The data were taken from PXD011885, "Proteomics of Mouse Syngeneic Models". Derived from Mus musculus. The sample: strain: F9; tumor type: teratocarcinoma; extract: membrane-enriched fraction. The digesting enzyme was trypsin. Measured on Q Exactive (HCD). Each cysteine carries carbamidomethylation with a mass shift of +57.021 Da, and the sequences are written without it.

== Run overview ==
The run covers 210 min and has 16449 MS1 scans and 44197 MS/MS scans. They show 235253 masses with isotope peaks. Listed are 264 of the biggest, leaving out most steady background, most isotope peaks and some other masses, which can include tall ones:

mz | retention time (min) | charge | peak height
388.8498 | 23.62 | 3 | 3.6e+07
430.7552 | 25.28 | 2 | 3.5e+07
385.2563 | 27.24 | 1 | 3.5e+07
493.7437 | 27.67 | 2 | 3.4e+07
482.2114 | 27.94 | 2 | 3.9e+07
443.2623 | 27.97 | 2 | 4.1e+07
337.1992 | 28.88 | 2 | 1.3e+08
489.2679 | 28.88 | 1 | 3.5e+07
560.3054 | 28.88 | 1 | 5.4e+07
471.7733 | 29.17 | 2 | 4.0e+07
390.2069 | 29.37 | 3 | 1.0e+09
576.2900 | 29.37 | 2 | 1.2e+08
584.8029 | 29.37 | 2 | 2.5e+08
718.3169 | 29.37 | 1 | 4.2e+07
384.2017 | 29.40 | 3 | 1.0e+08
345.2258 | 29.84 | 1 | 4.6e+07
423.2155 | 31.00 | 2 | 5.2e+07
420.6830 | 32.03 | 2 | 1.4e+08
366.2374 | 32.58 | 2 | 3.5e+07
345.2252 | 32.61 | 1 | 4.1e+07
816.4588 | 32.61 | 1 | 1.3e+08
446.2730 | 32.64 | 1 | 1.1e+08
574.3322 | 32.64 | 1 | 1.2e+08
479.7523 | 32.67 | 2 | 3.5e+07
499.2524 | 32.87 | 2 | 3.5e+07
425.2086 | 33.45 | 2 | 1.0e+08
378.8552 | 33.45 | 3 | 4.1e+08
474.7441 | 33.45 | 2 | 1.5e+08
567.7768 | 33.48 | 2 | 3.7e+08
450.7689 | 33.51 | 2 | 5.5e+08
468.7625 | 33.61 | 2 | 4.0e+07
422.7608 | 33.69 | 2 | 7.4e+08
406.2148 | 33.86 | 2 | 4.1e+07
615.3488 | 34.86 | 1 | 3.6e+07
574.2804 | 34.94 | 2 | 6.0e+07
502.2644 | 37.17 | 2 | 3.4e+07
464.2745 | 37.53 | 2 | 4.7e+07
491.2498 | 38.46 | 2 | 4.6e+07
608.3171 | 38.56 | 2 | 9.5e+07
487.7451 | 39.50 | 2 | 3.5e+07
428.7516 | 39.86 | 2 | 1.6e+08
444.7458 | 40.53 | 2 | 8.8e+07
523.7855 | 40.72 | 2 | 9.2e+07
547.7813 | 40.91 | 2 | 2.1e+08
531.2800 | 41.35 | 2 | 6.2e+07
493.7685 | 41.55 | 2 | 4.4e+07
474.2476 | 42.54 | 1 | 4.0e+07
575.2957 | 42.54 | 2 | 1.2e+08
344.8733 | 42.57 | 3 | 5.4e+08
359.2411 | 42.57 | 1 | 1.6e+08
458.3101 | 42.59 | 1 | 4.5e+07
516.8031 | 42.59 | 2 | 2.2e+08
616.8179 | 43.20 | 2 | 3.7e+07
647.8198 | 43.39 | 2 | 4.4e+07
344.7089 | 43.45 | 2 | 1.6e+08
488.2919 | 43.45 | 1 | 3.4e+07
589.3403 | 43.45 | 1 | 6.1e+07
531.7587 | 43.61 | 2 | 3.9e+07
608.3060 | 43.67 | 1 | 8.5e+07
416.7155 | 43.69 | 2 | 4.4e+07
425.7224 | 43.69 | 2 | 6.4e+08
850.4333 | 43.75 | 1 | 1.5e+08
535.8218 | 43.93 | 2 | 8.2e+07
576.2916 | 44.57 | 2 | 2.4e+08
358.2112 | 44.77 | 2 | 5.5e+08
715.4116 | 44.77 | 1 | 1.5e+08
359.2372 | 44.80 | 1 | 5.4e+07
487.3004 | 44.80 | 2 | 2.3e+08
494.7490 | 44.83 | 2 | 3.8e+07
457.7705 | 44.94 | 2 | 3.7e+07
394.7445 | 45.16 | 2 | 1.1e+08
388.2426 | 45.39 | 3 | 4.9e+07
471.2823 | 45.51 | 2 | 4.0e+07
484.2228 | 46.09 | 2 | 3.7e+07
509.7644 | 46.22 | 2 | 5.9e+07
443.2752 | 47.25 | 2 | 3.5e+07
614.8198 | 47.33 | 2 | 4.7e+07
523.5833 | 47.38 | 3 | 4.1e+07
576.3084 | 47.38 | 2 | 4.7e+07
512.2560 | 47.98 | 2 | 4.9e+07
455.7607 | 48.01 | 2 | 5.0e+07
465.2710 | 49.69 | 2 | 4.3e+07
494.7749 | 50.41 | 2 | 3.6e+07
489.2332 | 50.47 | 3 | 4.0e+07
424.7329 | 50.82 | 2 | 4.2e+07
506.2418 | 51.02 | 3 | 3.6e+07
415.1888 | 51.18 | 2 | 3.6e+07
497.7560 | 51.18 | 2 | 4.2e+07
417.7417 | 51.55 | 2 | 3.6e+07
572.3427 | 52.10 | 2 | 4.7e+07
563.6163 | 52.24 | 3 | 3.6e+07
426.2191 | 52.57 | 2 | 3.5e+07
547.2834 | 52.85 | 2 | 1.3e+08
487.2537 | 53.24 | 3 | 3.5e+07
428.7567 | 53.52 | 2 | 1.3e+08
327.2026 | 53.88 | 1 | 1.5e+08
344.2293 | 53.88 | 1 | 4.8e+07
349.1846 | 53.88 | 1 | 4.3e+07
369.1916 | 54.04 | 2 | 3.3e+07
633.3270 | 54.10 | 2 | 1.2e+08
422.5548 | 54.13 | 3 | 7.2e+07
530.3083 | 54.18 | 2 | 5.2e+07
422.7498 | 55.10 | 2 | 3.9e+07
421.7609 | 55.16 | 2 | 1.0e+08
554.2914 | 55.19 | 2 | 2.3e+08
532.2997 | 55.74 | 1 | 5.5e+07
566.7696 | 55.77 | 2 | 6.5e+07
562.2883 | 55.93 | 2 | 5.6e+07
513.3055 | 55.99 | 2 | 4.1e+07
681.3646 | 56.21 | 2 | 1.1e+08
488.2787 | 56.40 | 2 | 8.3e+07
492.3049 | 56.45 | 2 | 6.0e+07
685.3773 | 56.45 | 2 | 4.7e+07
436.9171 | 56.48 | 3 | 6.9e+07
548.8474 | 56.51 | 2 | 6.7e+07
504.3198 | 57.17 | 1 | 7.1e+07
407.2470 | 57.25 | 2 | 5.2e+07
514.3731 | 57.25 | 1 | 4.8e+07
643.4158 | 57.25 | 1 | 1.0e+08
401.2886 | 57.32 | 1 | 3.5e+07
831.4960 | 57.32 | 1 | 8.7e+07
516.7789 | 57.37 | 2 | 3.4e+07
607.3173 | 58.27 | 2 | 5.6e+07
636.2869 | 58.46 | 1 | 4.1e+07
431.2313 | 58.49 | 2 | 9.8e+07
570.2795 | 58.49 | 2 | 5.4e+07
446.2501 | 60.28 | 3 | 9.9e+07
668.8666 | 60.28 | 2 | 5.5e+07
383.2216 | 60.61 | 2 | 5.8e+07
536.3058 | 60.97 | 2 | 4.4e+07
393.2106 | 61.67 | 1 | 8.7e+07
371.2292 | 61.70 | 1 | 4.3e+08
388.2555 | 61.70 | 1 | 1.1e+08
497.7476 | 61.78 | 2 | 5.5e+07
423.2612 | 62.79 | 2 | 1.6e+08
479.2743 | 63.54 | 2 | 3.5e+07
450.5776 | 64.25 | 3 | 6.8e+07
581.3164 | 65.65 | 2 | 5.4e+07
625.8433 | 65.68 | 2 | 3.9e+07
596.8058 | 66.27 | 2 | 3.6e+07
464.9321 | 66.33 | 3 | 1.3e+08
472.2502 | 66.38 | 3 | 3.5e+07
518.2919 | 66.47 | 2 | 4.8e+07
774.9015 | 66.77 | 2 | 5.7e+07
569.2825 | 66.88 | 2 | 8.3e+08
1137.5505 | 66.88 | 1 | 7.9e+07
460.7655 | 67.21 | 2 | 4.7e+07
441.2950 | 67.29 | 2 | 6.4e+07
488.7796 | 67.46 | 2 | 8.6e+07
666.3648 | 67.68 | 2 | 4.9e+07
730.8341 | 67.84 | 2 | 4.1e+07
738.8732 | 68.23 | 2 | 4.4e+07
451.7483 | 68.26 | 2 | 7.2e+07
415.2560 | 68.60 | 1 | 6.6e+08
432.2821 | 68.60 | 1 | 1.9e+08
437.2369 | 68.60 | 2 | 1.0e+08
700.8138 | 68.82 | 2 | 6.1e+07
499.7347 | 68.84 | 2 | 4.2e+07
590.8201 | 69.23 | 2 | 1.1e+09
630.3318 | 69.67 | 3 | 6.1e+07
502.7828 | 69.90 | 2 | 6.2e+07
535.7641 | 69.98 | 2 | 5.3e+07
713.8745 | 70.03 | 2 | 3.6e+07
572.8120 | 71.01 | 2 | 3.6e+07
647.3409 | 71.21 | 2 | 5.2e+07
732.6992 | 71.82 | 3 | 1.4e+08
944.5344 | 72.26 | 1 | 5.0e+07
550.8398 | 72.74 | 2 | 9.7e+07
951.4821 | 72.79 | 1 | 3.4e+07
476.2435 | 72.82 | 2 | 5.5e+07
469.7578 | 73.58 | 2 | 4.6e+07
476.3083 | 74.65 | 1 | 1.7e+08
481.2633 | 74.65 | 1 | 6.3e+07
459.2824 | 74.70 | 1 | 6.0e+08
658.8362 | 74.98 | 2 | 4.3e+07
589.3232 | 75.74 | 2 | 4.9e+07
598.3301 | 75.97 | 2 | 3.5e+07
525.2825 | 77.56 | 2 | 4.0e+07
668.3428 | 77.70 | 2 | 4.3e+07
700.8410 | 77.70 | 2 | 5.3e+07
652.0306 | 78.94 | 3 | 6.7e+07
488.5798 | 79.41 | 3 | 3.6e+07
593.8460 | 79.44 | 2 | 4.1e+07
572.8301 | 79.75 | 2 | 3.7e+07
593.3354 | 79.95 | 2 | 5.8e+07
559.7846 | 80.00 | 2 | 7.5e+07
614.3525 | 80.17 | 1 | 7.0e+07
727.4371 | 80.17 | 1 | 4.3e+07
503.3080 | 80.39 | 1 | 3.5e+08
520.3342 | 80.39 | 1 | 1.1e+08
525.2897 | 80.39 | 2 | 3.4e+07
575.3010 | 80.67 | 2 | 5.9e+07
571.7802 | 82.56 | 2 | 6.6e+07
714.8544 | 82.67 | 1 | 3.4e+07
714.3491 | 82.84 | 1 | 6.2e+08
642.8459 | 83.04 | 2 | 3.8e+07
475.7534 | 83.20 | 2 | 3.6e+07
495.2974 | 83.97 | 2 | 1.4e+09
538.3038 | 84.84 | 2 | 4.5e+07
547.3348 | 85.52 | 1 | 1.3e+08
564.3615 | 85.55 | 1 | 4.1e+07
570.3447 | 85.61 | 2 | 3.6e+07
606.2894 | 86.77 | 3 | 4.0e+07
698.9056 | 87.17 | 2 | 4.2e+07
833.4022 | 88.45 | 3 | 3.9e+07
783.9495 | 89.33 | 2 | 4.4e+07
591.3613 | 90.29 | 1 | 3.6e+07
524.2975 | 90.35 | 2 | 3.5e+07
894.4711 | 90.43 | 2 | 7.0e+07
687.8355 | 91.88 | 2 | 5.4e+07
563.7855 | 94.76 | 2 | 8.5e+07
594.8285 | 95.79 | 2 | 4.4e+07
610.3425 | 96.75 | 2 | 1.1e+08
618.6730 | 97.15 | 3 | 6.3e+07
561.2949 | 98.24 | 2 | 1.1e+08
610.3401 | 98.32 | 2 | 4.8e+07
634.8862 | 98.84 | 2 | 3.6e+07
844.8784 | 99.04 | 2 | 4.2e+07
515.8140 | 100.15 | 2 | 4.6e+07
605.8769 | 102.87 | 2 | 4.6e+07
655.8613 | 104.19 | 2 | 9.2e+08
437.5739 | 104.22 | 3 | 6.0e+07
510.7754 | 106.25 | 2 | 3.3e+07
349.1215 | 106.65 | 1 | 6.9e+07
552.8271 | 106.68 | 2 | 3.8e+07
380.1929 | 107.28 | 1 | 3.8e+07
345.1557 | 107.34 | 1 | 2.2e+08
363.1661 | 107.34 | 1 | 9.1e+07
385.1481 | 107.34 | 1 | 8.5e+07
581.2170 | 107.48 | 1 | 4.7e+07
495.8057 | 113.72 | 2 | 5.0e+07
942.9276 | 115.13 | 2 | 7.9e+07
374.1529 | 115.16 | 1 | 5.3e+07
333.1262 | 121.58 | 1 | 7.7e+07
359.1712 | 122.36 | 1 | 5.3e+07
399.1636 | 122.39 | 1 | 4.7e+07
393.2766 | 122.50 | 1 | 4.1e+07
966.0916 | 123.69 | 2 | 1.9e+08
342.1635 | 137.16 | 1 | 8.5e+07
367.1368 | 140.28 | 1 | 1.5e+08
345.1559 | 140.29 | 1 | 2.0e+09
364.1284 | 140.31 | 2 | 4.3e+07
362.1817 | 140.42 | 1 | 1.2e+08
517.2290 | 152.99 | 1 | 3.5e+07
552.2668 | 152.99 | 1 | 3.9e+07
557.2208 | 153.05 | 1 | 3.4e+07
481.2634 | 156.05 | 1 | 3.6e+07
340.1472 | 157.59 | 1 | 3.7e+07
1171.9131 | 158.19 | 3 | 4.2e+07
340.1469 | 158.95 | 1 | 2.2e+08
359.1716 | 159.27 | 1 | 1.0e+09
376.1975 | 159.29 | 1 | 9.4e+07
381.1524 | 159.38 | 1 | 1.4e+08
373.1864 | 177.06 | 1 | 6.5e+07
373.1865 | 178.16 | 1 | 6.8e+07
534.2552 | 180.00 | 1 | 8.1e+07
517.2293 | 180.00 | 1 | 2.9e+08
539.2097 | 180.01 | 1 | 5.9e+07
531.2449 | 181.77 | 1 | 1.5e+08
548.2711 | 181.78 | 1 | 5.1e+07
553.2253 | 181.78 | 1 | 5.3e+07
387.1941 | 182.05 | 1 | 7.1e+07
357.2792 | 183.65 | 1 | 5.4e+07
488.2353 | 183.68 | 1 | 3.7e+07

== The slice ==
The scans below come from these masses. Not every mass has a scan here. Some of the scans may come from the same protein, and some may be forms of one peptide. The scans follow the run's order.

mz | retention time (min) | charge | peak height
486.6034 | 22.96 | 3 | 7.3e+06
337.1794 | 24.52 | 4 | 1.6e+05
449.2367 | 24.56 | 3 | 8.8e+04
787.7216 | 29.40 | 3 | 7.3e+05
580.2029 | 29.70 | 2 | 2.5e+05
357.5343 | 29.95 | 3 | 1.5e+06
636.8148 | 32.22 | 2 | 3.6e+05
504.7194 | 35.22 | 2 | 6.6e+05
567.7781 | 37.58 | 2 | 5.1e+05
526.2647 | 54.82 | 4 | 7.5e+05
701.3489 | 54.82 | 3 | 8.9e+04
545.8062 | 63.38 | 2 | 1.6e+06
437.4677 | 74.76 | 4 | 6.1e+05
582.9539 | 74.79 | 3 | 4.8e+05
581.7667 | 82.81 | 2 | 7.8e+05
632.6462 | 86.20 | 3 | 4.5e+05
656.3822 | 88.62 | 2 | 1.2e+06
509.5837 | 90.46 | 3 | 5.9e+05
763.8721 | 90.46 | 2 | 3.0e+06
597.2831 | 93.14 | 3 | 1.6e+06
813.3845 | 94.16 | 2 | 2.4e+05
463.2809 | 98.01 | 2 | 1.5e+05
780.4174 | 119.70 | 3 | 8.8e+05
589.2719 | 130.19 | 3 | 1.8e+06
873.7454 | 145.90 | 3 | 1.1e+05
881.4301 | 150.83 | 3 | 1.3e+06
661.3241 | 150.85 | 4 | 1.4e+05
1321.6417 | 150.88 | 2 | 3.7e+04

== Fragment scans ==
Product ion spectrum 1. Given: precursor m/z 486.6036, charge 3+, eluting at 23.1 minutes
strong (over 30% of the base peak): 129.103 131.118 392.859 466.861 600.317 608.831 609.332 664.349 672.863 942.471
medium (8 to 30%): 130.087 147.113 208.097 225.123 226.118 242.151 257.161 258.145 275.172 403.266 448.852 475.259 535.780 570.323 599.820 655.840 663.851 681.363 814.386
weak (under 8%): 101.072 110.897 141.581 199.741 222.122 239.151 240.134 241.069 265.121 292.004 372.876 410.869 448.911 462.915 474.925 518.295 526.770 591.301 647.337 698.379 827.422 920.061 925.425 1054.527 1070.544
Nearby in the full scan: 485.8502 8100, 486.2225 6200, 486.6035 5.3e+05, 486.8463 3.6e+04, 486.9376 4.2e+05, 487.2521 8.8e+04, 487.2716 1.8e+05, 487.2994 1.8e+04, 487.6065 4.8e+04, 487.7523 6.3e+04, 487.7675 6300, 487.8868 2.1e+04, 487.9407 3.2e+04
Proposed sequence: no peptide assigned

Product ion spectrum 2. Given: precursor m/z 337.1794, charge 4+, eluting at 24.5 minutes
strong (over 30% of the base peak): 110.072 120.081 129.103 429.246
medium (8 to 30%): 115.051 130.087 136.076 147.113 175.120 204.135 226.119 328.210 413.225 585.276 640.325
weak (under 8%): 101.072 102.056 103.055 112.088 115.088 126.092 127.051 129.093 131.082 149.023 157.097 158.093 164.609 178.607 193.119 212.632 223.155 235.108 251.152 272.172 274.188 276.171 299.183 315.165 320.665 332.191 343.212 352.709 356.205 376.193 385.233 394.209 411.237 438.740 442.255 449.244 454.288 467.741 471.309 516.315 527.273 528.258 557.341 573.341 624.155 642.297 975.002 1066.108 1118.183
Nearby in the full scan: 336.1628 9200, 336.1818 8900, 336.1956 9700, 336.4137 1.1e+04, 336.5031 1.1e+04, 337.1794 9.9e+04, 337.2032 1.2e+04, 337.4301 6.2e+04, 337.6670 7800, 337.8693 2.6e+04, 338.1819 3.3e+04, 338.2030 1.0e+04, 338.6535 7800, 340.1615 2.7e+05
Proposed sequence: GGR(+28.03)GGGGDFKPQGK
Estimated probability: 85%
Labelled peaks: 101.072 imm. Q; 115.051 b(2); 120.081 imm. F; 129.103 y(1)-18; 130.087 y(1)-17; 147.113 y(1); 178.607 b(4)^2+; 204.135 y(2); 299.183 b(3); 315.165 y(3)-17; 328.210 a(4); 332.191 y(3); 352.709 y(6)^2+; 356.205 b(4); 385.233 a(5); 411.237 y(4)-18; 413.225 b(5); 429.246 y(4); 527.273 b(7); 557.341 y(5); 642.297 b(8)

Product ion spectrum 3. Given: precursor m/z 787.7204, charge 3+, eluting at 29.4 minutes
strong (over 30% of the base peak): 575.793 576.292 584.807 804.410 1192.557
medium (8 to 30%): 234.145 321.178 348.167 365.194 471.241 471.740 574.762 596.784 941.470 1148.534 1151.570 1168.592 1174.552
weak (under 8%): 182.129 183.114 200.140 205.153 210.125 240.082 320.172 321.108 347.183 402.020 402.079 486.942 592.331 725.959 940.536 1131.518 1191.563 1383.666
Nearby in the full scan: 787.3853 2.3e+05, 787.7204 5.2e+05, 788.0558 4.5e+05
Proposed sequence: unknown

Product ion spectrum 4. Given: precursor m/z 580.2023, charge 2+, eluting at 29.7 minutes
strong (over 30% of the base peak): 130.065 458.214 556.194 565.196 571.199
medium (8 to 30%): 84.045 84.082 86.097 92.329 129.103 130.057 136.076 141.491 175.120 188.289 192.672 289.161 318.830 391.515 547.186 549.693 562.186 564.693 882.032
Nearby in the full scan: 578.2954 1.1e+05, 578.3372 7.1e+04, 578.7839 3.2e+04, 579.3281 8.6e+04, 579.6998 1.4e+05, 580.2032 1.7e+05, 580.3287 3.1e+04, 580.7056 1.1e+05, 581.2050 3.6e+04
Proposed sequence: unidentified

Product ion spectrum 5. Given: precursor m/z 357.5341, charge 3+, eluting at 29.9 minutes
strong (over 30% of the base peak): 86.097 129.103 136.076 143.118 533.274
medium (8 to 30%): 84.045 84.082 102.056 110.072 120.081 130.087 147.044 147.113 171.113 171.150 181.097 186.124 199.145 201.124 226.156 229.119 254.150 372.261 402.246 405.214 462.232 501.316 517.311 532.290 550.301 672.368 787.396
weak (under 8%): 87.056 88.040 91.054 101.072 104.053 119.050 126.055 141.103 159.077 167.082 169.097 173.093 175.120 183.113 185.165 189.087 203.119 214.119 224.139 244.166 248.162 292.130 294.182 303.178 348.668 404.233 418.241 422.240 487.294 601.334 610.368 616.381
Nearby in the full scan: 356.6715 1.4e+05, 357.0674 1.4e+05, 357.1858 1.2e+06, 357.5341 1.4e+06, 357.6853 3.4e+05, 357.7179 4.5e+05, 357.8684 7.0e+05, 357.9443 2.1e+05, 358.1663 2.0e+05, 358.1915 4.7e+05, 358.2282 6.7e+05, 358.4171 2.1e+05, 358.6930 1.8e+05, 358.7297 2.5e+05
Proposed sequence: AVLDANDPKK
Estimated probability: 99%
Labelled peaks: 84.082 imm. K-17; 86.097 imm. L/I; 87.056 imm. N; 88.040 imm. D; 129.103 y(1)-18; 130.087 y(1)-17; 143.118 a(2); 147.113 y(1); 171.113 b(2); 372.261 y(3); 487.294 y(4); 601.334 y(5); 672.368 y(6); 787.396 y(7)

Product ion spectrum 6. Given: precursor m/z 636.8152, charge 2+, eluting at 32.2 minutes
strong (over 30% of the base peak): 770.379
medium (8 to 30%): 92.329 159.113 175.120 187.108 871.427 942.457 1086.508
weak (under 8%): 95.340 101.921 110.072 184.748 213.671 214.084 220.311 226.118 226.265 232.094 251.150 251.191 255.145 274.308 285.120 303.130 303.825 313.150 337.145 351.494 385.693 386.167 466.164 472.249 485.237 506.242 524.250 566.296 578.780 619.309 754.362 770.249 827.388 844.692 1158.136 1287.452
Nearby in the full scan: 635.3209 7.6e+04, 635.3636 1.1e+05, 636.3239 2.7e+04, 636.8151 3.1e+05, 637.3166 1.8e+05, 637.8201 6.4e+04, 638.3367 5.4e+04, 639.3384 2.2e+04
Proposed sequence: VSGSATPNSEAPR
Estimated probability: 99%
Labelled peaks: 159.113 a(2); 175.120 y(1); 187.108 b(2); 214.084 internal SGS-18; 226.118 b(3)-18; 232.094 internal SGS; 255.145 y(2)-17; 303.130 internal SGSA; 313.150 b(4)-18; 385.693 y(7)^2+; 472.249 y(4); 485.237 b(6)-18; 506.242 y(10)-18^2+; 770.379 y(7); 871.427 y(8); 942.457 y(9); 1086.508 y(11)

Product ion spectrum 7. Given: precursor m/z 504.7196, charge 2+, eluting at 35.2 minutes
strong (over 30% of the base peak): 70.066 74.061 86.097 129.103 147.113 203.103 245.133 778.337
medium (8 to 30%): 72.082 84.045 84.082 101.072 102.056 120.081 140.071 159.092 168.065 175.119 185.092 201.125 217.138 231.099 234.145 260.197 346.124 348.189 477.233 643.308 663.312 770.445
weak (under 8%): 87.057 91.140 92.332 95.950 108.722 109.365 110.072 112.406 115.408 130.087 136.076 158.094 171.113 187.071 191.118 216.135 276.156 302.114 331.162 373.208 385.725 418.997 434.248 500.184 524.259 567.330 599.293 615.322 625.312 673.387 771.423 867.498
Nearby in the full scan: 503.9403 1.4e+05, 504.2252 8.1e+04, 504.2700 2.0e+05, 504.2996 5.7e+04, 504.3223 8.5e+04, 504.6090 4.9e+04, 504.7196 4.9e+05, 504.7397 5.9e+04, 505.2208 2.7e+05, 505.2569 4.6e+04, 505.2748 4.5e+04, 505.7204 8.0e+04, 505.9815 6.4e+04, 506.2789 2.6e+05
Proposed sequence: TEDWENSK
Estimated probability: 99%
Labelled peaks: 74.061 a(1); 84.045 imm. E-18; 84.082 imm. K-17; 87.057 imm. N; 102.056 imm. E; 129.103 y(1)-18; 130.087 y(1)-17; 147.113 y(1); 159.092 imm. W; 203.103 a(2); 216.135 y(2)-18; 231.099 b(2); 234.145 y(2); 331.162 y(3)-17; 346.124 b(3); 348.189 y(3); 477.233 y(4); 663.312 y(5); 778.337 y(6)

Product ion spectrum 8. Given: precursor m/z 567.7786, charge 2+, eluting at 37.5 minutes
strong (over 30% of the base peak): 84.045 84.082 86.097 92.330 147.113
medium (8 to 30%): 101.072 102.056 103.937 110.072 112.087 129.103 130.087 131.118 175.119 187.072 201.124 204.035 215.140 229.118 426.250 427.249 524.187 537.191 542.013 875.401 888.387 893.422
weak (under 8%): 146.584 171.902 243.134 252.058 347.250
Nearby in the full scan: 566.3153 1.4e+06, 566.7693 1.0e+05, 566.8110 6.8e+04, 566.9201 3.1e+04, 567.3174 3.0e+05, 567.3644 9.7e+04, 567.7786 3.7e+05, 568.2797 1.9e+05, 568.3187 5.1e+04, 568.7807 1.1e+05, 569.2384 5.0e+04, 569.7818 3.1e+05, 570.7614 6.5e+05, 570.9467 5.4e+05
Proposed sequence: not identified

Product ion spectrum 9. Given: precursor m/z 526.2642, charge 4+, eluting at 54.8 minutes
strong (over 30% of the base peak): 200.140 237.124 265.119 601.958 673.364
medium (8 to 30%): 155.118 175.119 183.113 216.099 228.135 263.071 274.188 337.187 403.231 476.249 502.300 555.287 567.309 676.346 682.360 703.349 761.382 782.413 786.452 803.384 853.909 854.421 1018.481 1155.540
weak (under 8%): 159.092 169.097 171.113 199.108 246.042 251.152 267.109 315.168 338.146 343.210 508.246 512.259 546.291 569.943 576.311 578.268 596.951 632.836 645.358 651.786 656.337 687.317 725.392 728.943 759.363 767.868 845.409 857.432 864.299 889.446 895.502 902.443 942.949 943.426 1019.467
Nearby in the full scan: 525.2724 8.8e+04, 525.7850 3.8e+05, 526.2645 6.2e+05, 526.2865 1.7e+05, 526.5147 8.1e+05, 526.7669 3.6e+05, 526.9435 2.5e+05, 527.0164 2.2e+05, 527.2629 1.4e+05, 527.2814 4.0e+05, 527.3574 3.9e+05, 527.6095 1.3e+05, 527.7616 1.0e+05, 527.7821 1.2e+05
Proposed sequence: NIAPTAEHLHEQSGDVEVR
Estimated probability: 99%
Labelled peaks: 175.119 y(1); 200.140 a(2); 228.135 b(2); 274.188 y(2); 338.146 internal AEH; 403.231 y(3); 502.300 y(4); 578.268 y(10)^2+; 601.958 y(16)^3+; 656.337 y(6)-18; 703.349 y(12)^2+; 759.363 y(13)-17^2+; 761.382 y(7); 767.868 y(13)^2+; 803.384 y(14)^2+; 853.909 y(15)^2+; 889.446 y(8); 902.443 y(16)^2+; 1018.481 y(9); 1155.540 y(10)

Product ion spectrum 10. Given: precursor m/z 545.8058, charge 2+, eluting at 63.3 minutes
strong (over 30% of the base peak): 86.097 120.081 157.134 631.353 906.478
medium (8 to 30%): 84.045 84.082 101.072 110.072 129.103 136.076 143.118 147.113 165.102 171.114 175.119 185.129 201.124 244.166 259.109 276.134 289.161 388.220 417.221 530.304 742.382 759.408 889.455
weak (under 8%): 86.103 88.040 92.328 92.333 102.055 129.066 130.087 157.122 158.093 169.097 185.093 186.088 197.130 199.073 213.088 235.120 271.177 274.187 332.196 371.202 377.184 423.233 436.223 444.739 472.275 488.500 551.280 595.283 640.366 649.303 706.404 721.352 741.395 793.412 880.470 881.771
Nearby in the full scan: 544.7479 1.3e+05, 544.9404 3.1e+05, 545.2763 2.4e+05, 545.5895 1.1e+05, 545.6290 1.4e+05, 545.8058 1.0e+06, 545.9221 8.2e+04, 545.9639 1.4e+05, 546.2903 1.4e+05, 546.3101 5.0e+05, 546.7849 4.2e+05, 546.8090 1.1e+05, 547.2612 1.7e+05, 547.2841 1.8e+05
Proposed sequence: AIFQTIQNR
Estimated probability: 99%
Labelled peaks: 84.045 imm. Q-17; 86.097 imm. L/I; 101.072 imm. Q; 120.081 imm. F; 157.134 a(2); 158.093 y(1)-17; 175.119 y(1); 185.129 b(2); 276.134 internal FQ; 289.161 y(2); 332.196 b(3); 371.202 y(6)-18^2+; 377.184 internal FQT; 417.221 y(3); 444.739 y(7)-18^2+; 530.304 y(4); 631.353 y(5); 741.395 y(6)-18; 742.382 y(6)-17; 759.408 y(6); 889.455 y(7)-17; 906.478 y(7)

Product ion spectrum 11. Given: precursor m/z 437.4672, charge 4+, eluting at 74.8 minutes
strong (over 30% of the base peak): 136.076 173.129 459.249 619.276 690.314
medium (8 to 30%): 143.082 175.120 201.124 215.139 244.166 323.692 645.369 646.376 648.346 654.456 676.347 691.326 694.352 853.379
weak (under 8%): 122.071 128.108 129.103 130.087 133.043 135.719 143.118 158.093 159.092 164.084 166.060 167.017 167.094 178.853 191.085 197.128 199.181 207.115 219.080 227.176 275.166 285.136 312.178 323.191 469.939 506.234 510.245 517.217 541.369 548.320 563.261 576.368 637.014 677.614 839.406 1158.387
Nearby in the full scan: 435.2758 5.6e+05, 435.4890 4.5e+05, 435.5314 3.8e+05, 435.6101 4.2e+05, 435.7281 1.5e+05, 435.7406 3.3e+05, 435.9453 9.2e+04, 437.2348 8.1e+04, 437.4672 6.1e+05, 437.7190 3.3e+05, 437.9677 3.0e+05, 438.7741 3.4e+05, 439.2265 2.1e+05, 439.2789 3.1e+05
Proposed sequence: SLELGHSGLYACFHR
Estimated probability: 99%
Labelled peaks: 133.043 imm. C(cam); 136.076 imm. Y; 158.093 y(1)-17; 173.129 a(2); 175.120 y(1); 201.124 b(2); 285.136 internal FH; 312.178 y(2); 459.249 y(3); 619.276 y(4); 690.314 y(5); 853.379 y(6)

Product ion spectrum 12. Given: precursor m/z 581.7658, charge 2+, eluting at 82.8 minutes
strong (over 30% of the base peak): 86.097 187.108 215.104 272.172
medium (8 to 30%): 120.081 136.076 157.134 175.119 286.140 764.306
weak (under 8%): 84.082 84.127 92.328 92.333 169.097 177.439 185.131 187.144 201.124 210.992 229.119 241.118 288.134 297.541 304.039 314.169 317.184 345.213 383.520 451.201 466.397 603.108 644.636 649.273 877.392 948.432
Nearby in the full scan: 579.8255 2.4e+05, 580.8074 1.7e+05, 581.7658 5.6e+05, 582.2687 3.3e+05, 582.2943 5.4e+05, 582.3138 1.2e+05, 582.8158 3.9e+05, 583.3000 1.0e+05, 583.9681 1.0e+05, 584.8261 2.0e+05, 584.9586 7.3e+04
Proposed sequence: DVAIDMMDPR
Estimated probability: 99%
Labelled peaks: 86.097 imm. L/I; 157.134 internal AI-28; 175.119 y(1); 185.131 internal AI; 187.108 a(2); 201.124 internal ID-28; 215.104 b(2); 229.119 internal ID; 272.172 y(2); 286.140 b(3); 764.306 y(6); 877.392 y(7); 948.432 y(8)

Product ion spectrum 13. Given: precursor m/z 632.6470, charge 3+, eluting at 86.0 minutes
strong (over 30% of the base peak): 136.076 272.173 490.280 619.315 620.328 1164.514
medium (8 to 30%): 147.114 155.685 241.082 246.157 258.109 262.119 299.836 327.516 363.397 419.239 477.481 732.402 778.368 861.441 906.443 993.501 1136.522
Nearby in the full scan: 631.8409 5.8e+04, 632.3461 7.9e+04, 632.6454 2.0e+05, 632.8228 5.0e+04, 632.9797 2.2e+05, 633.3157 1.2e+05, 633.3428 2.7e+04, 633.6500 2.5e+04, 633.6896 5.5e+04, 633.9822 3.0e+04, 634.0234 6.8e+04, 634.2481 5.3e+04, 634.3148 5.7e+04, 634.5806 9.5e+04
Proposed sequence: RLDEYTQEEIEAFPR
Estimated probability: 99%
Labelled peaks: 136.076 imm. Y; 258.109 internal QE; 272.173 y(2); 419.239 y(3); 490.280 y(4); 619.315 y(5); 732.402 y(6); 778.368 b(6); 861.441 y(7); 906.443 b(7); 1136.522 a(9); 1164.514 b(9)

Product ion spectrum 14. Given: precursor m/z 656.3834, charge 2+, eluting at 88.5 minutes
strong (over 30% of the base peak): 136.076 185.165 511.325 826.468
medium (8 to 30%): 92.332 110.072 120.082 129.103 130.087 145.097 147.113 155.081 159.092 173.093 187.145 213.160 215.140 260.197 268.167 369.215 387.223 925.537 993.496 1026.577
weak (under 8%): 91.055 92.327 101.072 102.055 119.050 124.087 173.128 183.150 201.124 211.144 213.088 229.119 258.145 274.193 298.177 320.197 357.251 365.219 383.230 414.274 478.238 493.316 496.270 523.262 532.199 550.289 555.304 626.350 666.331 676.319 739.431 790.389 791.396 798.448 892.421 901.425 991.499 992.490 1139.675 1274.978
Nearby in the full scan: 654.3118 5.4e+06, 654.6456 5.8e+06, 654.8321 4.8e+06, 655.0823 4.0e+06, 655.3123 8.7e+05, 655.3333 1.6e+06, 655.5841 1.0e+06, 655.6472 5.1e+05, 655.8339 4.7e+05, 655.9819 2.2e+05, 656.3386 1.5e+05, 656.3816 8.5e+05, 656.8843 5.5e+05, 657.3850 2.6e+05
Proposed sequence: ATLTVSLDPGPLK
Estimated probability: 99%
Labelled peaks: 129.103 y(1)-18; 130.087 y(1)-17; 145.097 a(2); 147.113 y(1); 155.081 b(2)-18; 173.093 b(2); 173.128 internal TV-28; 183.150 internal PL-28; 187.145 internal TL-28; 201.124 internal TV; 211.144 internal PL; 213.088 internal DP; 215.140 internal TL; 229.119 internal LD; 260.197 y(2); 268.167 b(3)-18; 357.251 y(3); 365.219 internal PGPL; 369.215 b(4)-18; 387.223 b(4); 414.274 y(4); 511.325 y(5); 555.304 b(6)-18; 626.350 y(6); 739.431 y(7); 826.468 y(8); 925.537 y(9); 1026.577 y(10); 1139.675 y(11)

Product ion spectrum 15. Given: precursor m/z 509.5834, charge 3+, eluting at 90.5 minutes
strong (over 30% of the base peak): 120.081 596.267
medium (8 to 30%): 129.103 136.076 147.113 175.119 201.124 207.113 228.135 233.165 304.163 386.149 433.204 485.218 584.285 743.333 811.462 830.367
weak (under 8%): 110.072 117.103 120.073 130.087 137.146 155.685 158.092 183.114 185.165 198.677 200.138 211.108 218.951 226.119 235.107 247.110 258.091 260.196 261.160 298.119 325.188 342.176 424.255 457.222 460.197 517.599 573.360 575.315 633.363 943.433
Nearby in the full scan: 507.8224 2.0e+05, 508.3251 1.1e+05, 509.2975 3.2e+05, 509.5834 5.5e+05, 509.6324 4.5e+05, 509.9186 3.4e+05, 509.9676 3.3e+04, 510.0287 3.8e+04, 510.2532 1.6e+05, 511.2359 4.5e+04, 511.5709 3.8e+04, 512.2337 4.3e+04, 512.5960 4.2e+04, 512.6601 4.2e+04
Proposed sequence: CPQVVISFYEER
Estimated probability: 99%
Labelled peaks: 120.081 imm. F; 136.076 imm. Y; 158.092 y(1)-17; 175.119 y(1); 183.114 internal IS-18; 200.138 internal QV-28; 201.124 internal IS; 207.113 internal SF-28; 226.119 internal PQ; 228.135 internal QV; 235.107 internal SF; 258.091 b(2); 304.163 y(2); 325.188 internal PQV; 386.149 b(3); 424.255 internal PQVV; 433.204 y(3); 457.222 a(4); 485.218 b(4); 584.285 b(5); 596.267 y(4); 743.333 y(5); 830.367 y(6)

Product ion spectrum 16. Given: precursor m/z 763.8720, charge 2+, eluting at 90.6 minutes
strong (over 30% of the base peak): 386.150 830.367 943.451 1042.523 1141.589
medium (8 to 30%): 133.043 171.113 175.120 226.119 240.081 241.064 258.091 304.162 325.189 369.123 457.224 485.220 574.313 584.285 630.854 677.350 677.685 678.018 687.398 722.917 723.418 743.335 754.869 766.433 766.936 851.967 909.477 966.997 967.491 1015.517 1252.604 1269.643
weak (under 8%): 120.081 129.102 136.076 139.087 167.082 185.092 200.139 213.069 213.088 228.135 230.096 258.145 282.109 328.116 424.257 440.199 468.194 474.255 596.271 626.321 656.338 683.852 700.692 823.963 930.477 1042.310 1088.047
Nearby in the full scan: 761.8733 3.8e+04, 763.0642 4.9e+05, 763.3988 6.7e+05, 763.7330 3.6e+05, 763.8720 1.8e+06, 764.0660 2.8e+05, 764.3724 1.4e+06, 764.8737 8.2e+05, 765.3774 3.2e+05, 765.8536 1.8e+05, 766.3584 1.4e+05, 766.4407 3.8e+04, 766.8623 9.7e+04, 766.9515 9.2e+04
The same neutral mass as scan 15, at another charge and at about the same time. Shared peaks include scan 15's b(3), b(4), b(5), y(1), y(2), y(4), y(5) and y(6).
Proposed sequence: CPQVVISFYEER
Estimated probability: 99%
Labelled peaks: 120.081 imm. F; 133.043 a(1); 136.076 imm. Y; 175.120 y(1); 200.139 internal QV-28; 226.119 internal PQ; 228.135 internal QV; 230.096 a(2); 240.081 b(2)-18; 258.091 b(2); 304.162 y(2); 325.189 internal PQV; 369.123 b(3)-17; 386.150 b(3); 424.257 internal PQVV; 457.224 a(4); 468.194 b(4)-17; 485.220 b(4); 584.285 b(5); 596.271 y(4); 626.321 y(10)-18^2+; 683.852 y(11)^2+; 743.335 y(5); 754.869 precursor-18^2+; 830.367 y(6); 943.451 y(7); 1042.523 y(8); 1141.589 y(9); 1269.643 y(10)

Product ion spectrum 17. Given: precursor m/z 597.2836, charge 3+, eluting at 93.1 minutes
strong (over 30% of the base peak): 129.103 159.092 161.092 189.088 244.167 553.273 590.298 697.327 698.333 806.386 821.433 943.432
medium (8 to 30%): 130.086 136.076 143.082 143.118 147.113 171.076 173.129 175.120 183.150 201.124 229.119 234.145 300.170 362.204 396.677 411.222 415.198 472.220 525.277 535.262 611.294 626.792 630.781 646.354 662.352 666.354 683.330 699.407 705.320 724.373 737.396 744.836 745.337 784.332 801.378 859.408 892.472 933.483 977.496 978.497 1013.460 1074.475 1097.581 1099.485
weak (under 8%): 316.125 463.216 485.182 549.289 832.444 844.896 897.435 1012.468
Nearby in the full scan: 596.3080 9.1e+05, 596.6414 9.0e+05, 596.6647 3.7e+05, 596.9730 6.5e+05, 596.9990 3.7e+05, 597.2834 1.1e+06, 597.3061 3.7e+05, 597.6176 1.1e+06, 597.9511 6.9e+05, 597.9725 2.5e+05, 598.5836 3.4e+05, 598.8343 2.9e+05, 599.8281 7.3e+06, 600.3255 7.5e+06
Proposed sequence: TSLDLWMHTDPMSQK
Estimated probability: 99%
Labelled peaks: 129.103 y(1)-18; 130.086 y(1)-17; 147.113 y(1); 159.092 imm. W; 161.092 a(2); 171.076 b(2)-18; 189.088 b(2); 362.204 y(3); 415.198 internal DLW; 463.216 y(8)-18^2+; 472.220 y(8)^2+; 485.182 internal MHTD; 590.298 y(5); 630.781 y(10)^2+; 705.320 y(6); 744.836 y(12)^2+; 745.337 y(12)^2+ iso1; 801.378 y(13)^2+; 844.896 y(14)^2+; 943.432 y(8); 1074.475 y(9)
Probable co-eluting peptide: GDARPAEIDSLWEISK [z=3] - 234.145 y(2); 662.352 y(5); 697.327 b(7); 977.496 y(8); 1012.468 b(10)

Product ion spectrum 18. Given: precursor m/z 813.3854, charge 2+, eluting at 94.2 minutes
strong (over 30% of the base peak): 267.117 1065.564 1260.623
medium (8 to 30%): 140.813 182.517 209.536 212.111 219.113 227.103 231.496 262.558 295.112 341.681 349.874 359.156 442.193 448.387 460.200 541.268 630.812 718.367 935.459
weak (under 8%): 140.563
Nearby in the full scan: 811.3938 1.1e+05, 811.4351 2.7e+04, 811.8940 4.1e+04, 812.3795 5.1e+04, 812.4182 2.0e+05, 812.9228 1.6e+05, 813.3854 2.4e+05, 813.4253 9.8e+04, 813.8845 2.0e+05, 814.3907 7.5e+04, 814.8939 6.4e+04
Proposed sequence: YMAPEVLDDSINMK
Estimated probability: 60%
Labelled peaks: 267.117 a(2); 295.112 b(2); 630.812 y(11)^2+; 935.459 y(8); 1260.623 y(11)

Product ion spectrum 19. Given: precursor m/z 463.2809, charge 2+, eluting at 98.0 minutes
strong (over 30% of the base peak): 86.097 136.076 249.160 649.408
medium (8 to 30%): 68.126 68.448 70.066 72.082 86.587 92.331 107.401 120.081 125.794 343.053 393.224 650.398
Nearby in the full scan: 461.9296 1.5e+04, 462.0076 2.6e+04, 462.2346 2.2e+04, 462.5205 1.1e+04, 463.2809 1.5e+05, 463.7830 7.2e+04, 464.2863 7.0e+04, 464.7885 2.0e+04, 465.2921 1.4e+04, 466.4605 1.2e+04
Proposed sequence: KFVFKEK
Estimated probability: 60%
Labelled peaks: 72.082 imm. V; 120.081 imm. F; 650.398 b(5)

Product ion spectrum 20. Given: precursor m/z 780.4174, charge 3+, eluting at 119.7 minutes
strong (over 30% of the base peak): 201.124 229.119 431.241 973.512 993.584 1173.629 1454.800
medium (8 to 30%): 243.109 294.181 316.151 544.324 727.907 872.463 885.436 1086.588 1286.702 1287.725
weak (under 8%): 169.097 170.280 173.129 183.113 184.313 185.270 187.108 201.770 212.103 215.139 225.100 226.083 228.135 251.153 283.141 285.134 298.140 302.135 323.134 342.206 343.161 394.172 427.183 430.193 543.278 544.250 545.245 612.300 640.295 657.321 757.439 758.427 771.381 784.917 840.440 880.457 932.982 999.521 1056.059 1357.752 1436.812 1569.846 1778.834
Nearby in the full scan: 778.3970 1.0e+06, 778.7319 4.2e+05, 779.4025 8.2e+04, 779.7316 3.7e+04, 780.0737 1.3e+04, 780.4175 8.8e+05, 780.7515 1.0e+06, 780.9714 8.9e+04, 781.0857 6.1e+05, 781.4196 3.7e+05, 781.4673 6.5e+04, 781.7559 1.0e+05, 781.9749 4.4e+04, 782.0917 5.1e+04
Proposed sequence: VELSDVQNPAISITDNVLHFK
Estimated probability: 99%
Labelled peaks: 169.097 internal PA; 201.124 a(2); 212.103 internal NP; 215.139 internal IT; 228.135 internal VQ; 229.119 b(2); 243.109 internal QN; 283.141 internal NPA; 285.134 internal HF; 294.181 y(2); 298.140 internal LSD-18; 302.135 internal SDV; 316.151 internal LSD; 342.206 b(3); 343.161 internal DVQ; 430.193 internal SDVQ; 431.241 y(3); 544.324 y(4); 727.907 y(13)^2+; 757.439 y(6); 771.381 b(7); 784.917 y(14)^2+; 840.440 y(15)-17^2+; 872.463 y(7); 885.436 b(8); 973.512 y(8); 999.521 y(18)^2+; 1056.059 y(19)^2+; 1086.588 y(9); 1173.629 y(10); 1286.702 y(11); 1357.752 y(12); 1454.800 y(13)

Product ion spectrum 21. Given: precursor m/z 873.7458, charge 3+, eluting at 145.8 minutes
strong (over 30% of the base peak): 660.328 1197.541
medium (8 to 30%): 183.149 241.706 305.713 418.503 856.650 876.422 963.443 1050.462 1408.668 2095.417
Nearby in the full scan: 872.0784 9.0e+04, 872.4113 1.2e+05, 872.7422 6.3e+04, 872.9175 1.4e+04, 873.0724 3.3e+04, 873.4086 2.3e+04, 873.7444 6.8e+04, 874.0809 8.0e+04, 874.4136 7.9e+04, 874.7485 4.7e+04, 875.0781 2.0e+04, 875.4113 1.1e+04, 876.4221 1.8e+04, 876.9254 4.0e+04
Proposed sequence: MAEFFSWALEPIFSSSEPTSEAR
Estimated probability: 60%
Labelled peaks: 660.328 y(6); 876.422 y(8); 963.443 y(9); 1050.462 y(10); 1197.541 y(11)

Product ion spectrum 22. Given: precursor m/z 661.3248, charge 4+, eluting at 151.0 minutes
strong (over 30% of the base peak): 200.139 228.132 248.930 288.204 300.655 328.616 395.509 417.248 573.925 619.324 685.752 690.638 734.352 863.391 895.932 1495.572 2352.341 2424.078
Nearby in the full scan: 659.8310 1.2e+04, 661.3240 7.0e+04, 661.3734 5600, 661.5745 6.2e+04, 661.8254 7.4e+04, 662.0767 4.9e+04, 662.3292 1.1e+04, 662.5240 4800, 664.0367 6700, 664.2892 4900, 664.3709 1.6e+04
Proposed sequence: NLSFNITEDELKEVFEDAMEIR
Estimated probability: 90%
Labelled peaks: 200.139 a(2); 228.132 b(2); 288.204 y(2); 417.248 y(3); 619.324 y(5); 734.352 y(6); 863.391 y(7)

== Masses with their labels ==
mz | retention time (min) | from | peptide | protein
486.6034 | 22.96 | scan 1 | not assigned | -
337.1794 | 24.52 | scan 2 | GGR(+28.03)GGGGDFKPQGK | Ncl
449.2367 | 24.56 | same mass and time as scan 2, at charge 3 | GGR(+28.03)GGGGDFKPQGK | Ncl
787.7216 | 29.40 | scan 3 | not assigned | -
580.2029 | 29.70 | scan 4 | not assigned | -
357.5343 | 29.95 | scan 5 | AVLDANDPKK | Nsdhl
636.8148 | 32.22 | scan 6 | VSGSATPNSEAPR | Ddx51
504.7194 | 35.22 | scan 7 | TEDWENSK | Mrps35
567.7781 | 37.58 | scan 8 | not assigned | -
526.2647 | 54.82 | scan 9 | NIAPTAEHLHEQSGDVEVR | Atad2
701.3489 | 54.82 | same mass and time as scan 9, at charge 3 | NIAPTAEHLHEQSGDVEVR | Atad2
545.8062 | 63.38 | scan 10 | AIFQTIQNR | Ipo7
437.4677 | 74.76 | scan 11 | SLELGHSGLYACFHR | Cntfr
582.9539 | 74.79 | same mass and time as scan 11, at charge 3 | SLELGHSGLYACFHR | Cntfr
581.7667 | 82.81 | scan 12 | DVAIDMMDPR | Stx5
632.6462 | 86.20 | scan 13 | RLDEYTQEEIEAFPR | Mrpl13
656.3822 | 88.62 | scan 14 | ATLTVSLDPGPLK | Mrto4
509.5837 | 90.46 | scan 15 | CPQVVISFYEER | Cbx1
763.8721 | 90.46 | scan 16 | CPQVVISFYEER | Cbx1
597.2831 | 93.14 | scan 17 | TSLDLWMHTDPMSQK | Ncstn
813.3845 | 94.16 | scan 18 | YMAPEVLDDSINMK (uncertain) | Tgfbr1, if the peptide is right
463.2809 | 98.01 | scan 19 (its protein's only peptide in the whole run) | KFVFKEK (uncertain) | Gin1, if the peptide is right (rests on one peptide)
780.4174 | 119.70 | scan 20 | VELSDVQNPAISITDNVLHFK | Hacd3
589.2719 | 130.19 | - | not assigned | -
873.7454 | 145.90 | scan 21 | MAEFFSWALEPIFSSSEPTSEAR (uncertain) | Ubac2, if the peptide is right
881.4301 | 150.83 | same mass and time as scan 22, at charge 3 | NLSFNITEDELKEVFEDAMEIR | Ncl
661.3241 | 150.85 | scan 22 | NLSFNITEDELKEVFEDAMEIR | Ncl
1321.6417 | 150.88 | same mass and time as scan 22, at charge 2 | NLSFNITEDELKEVFEDAMEIR | Ncl

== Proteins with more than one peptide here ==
- Scans 2 and 22: 2 peptides of Nucleolin (Ncl, P09405). These scans cover residues 401-422 and 689-702 of its 707 residues.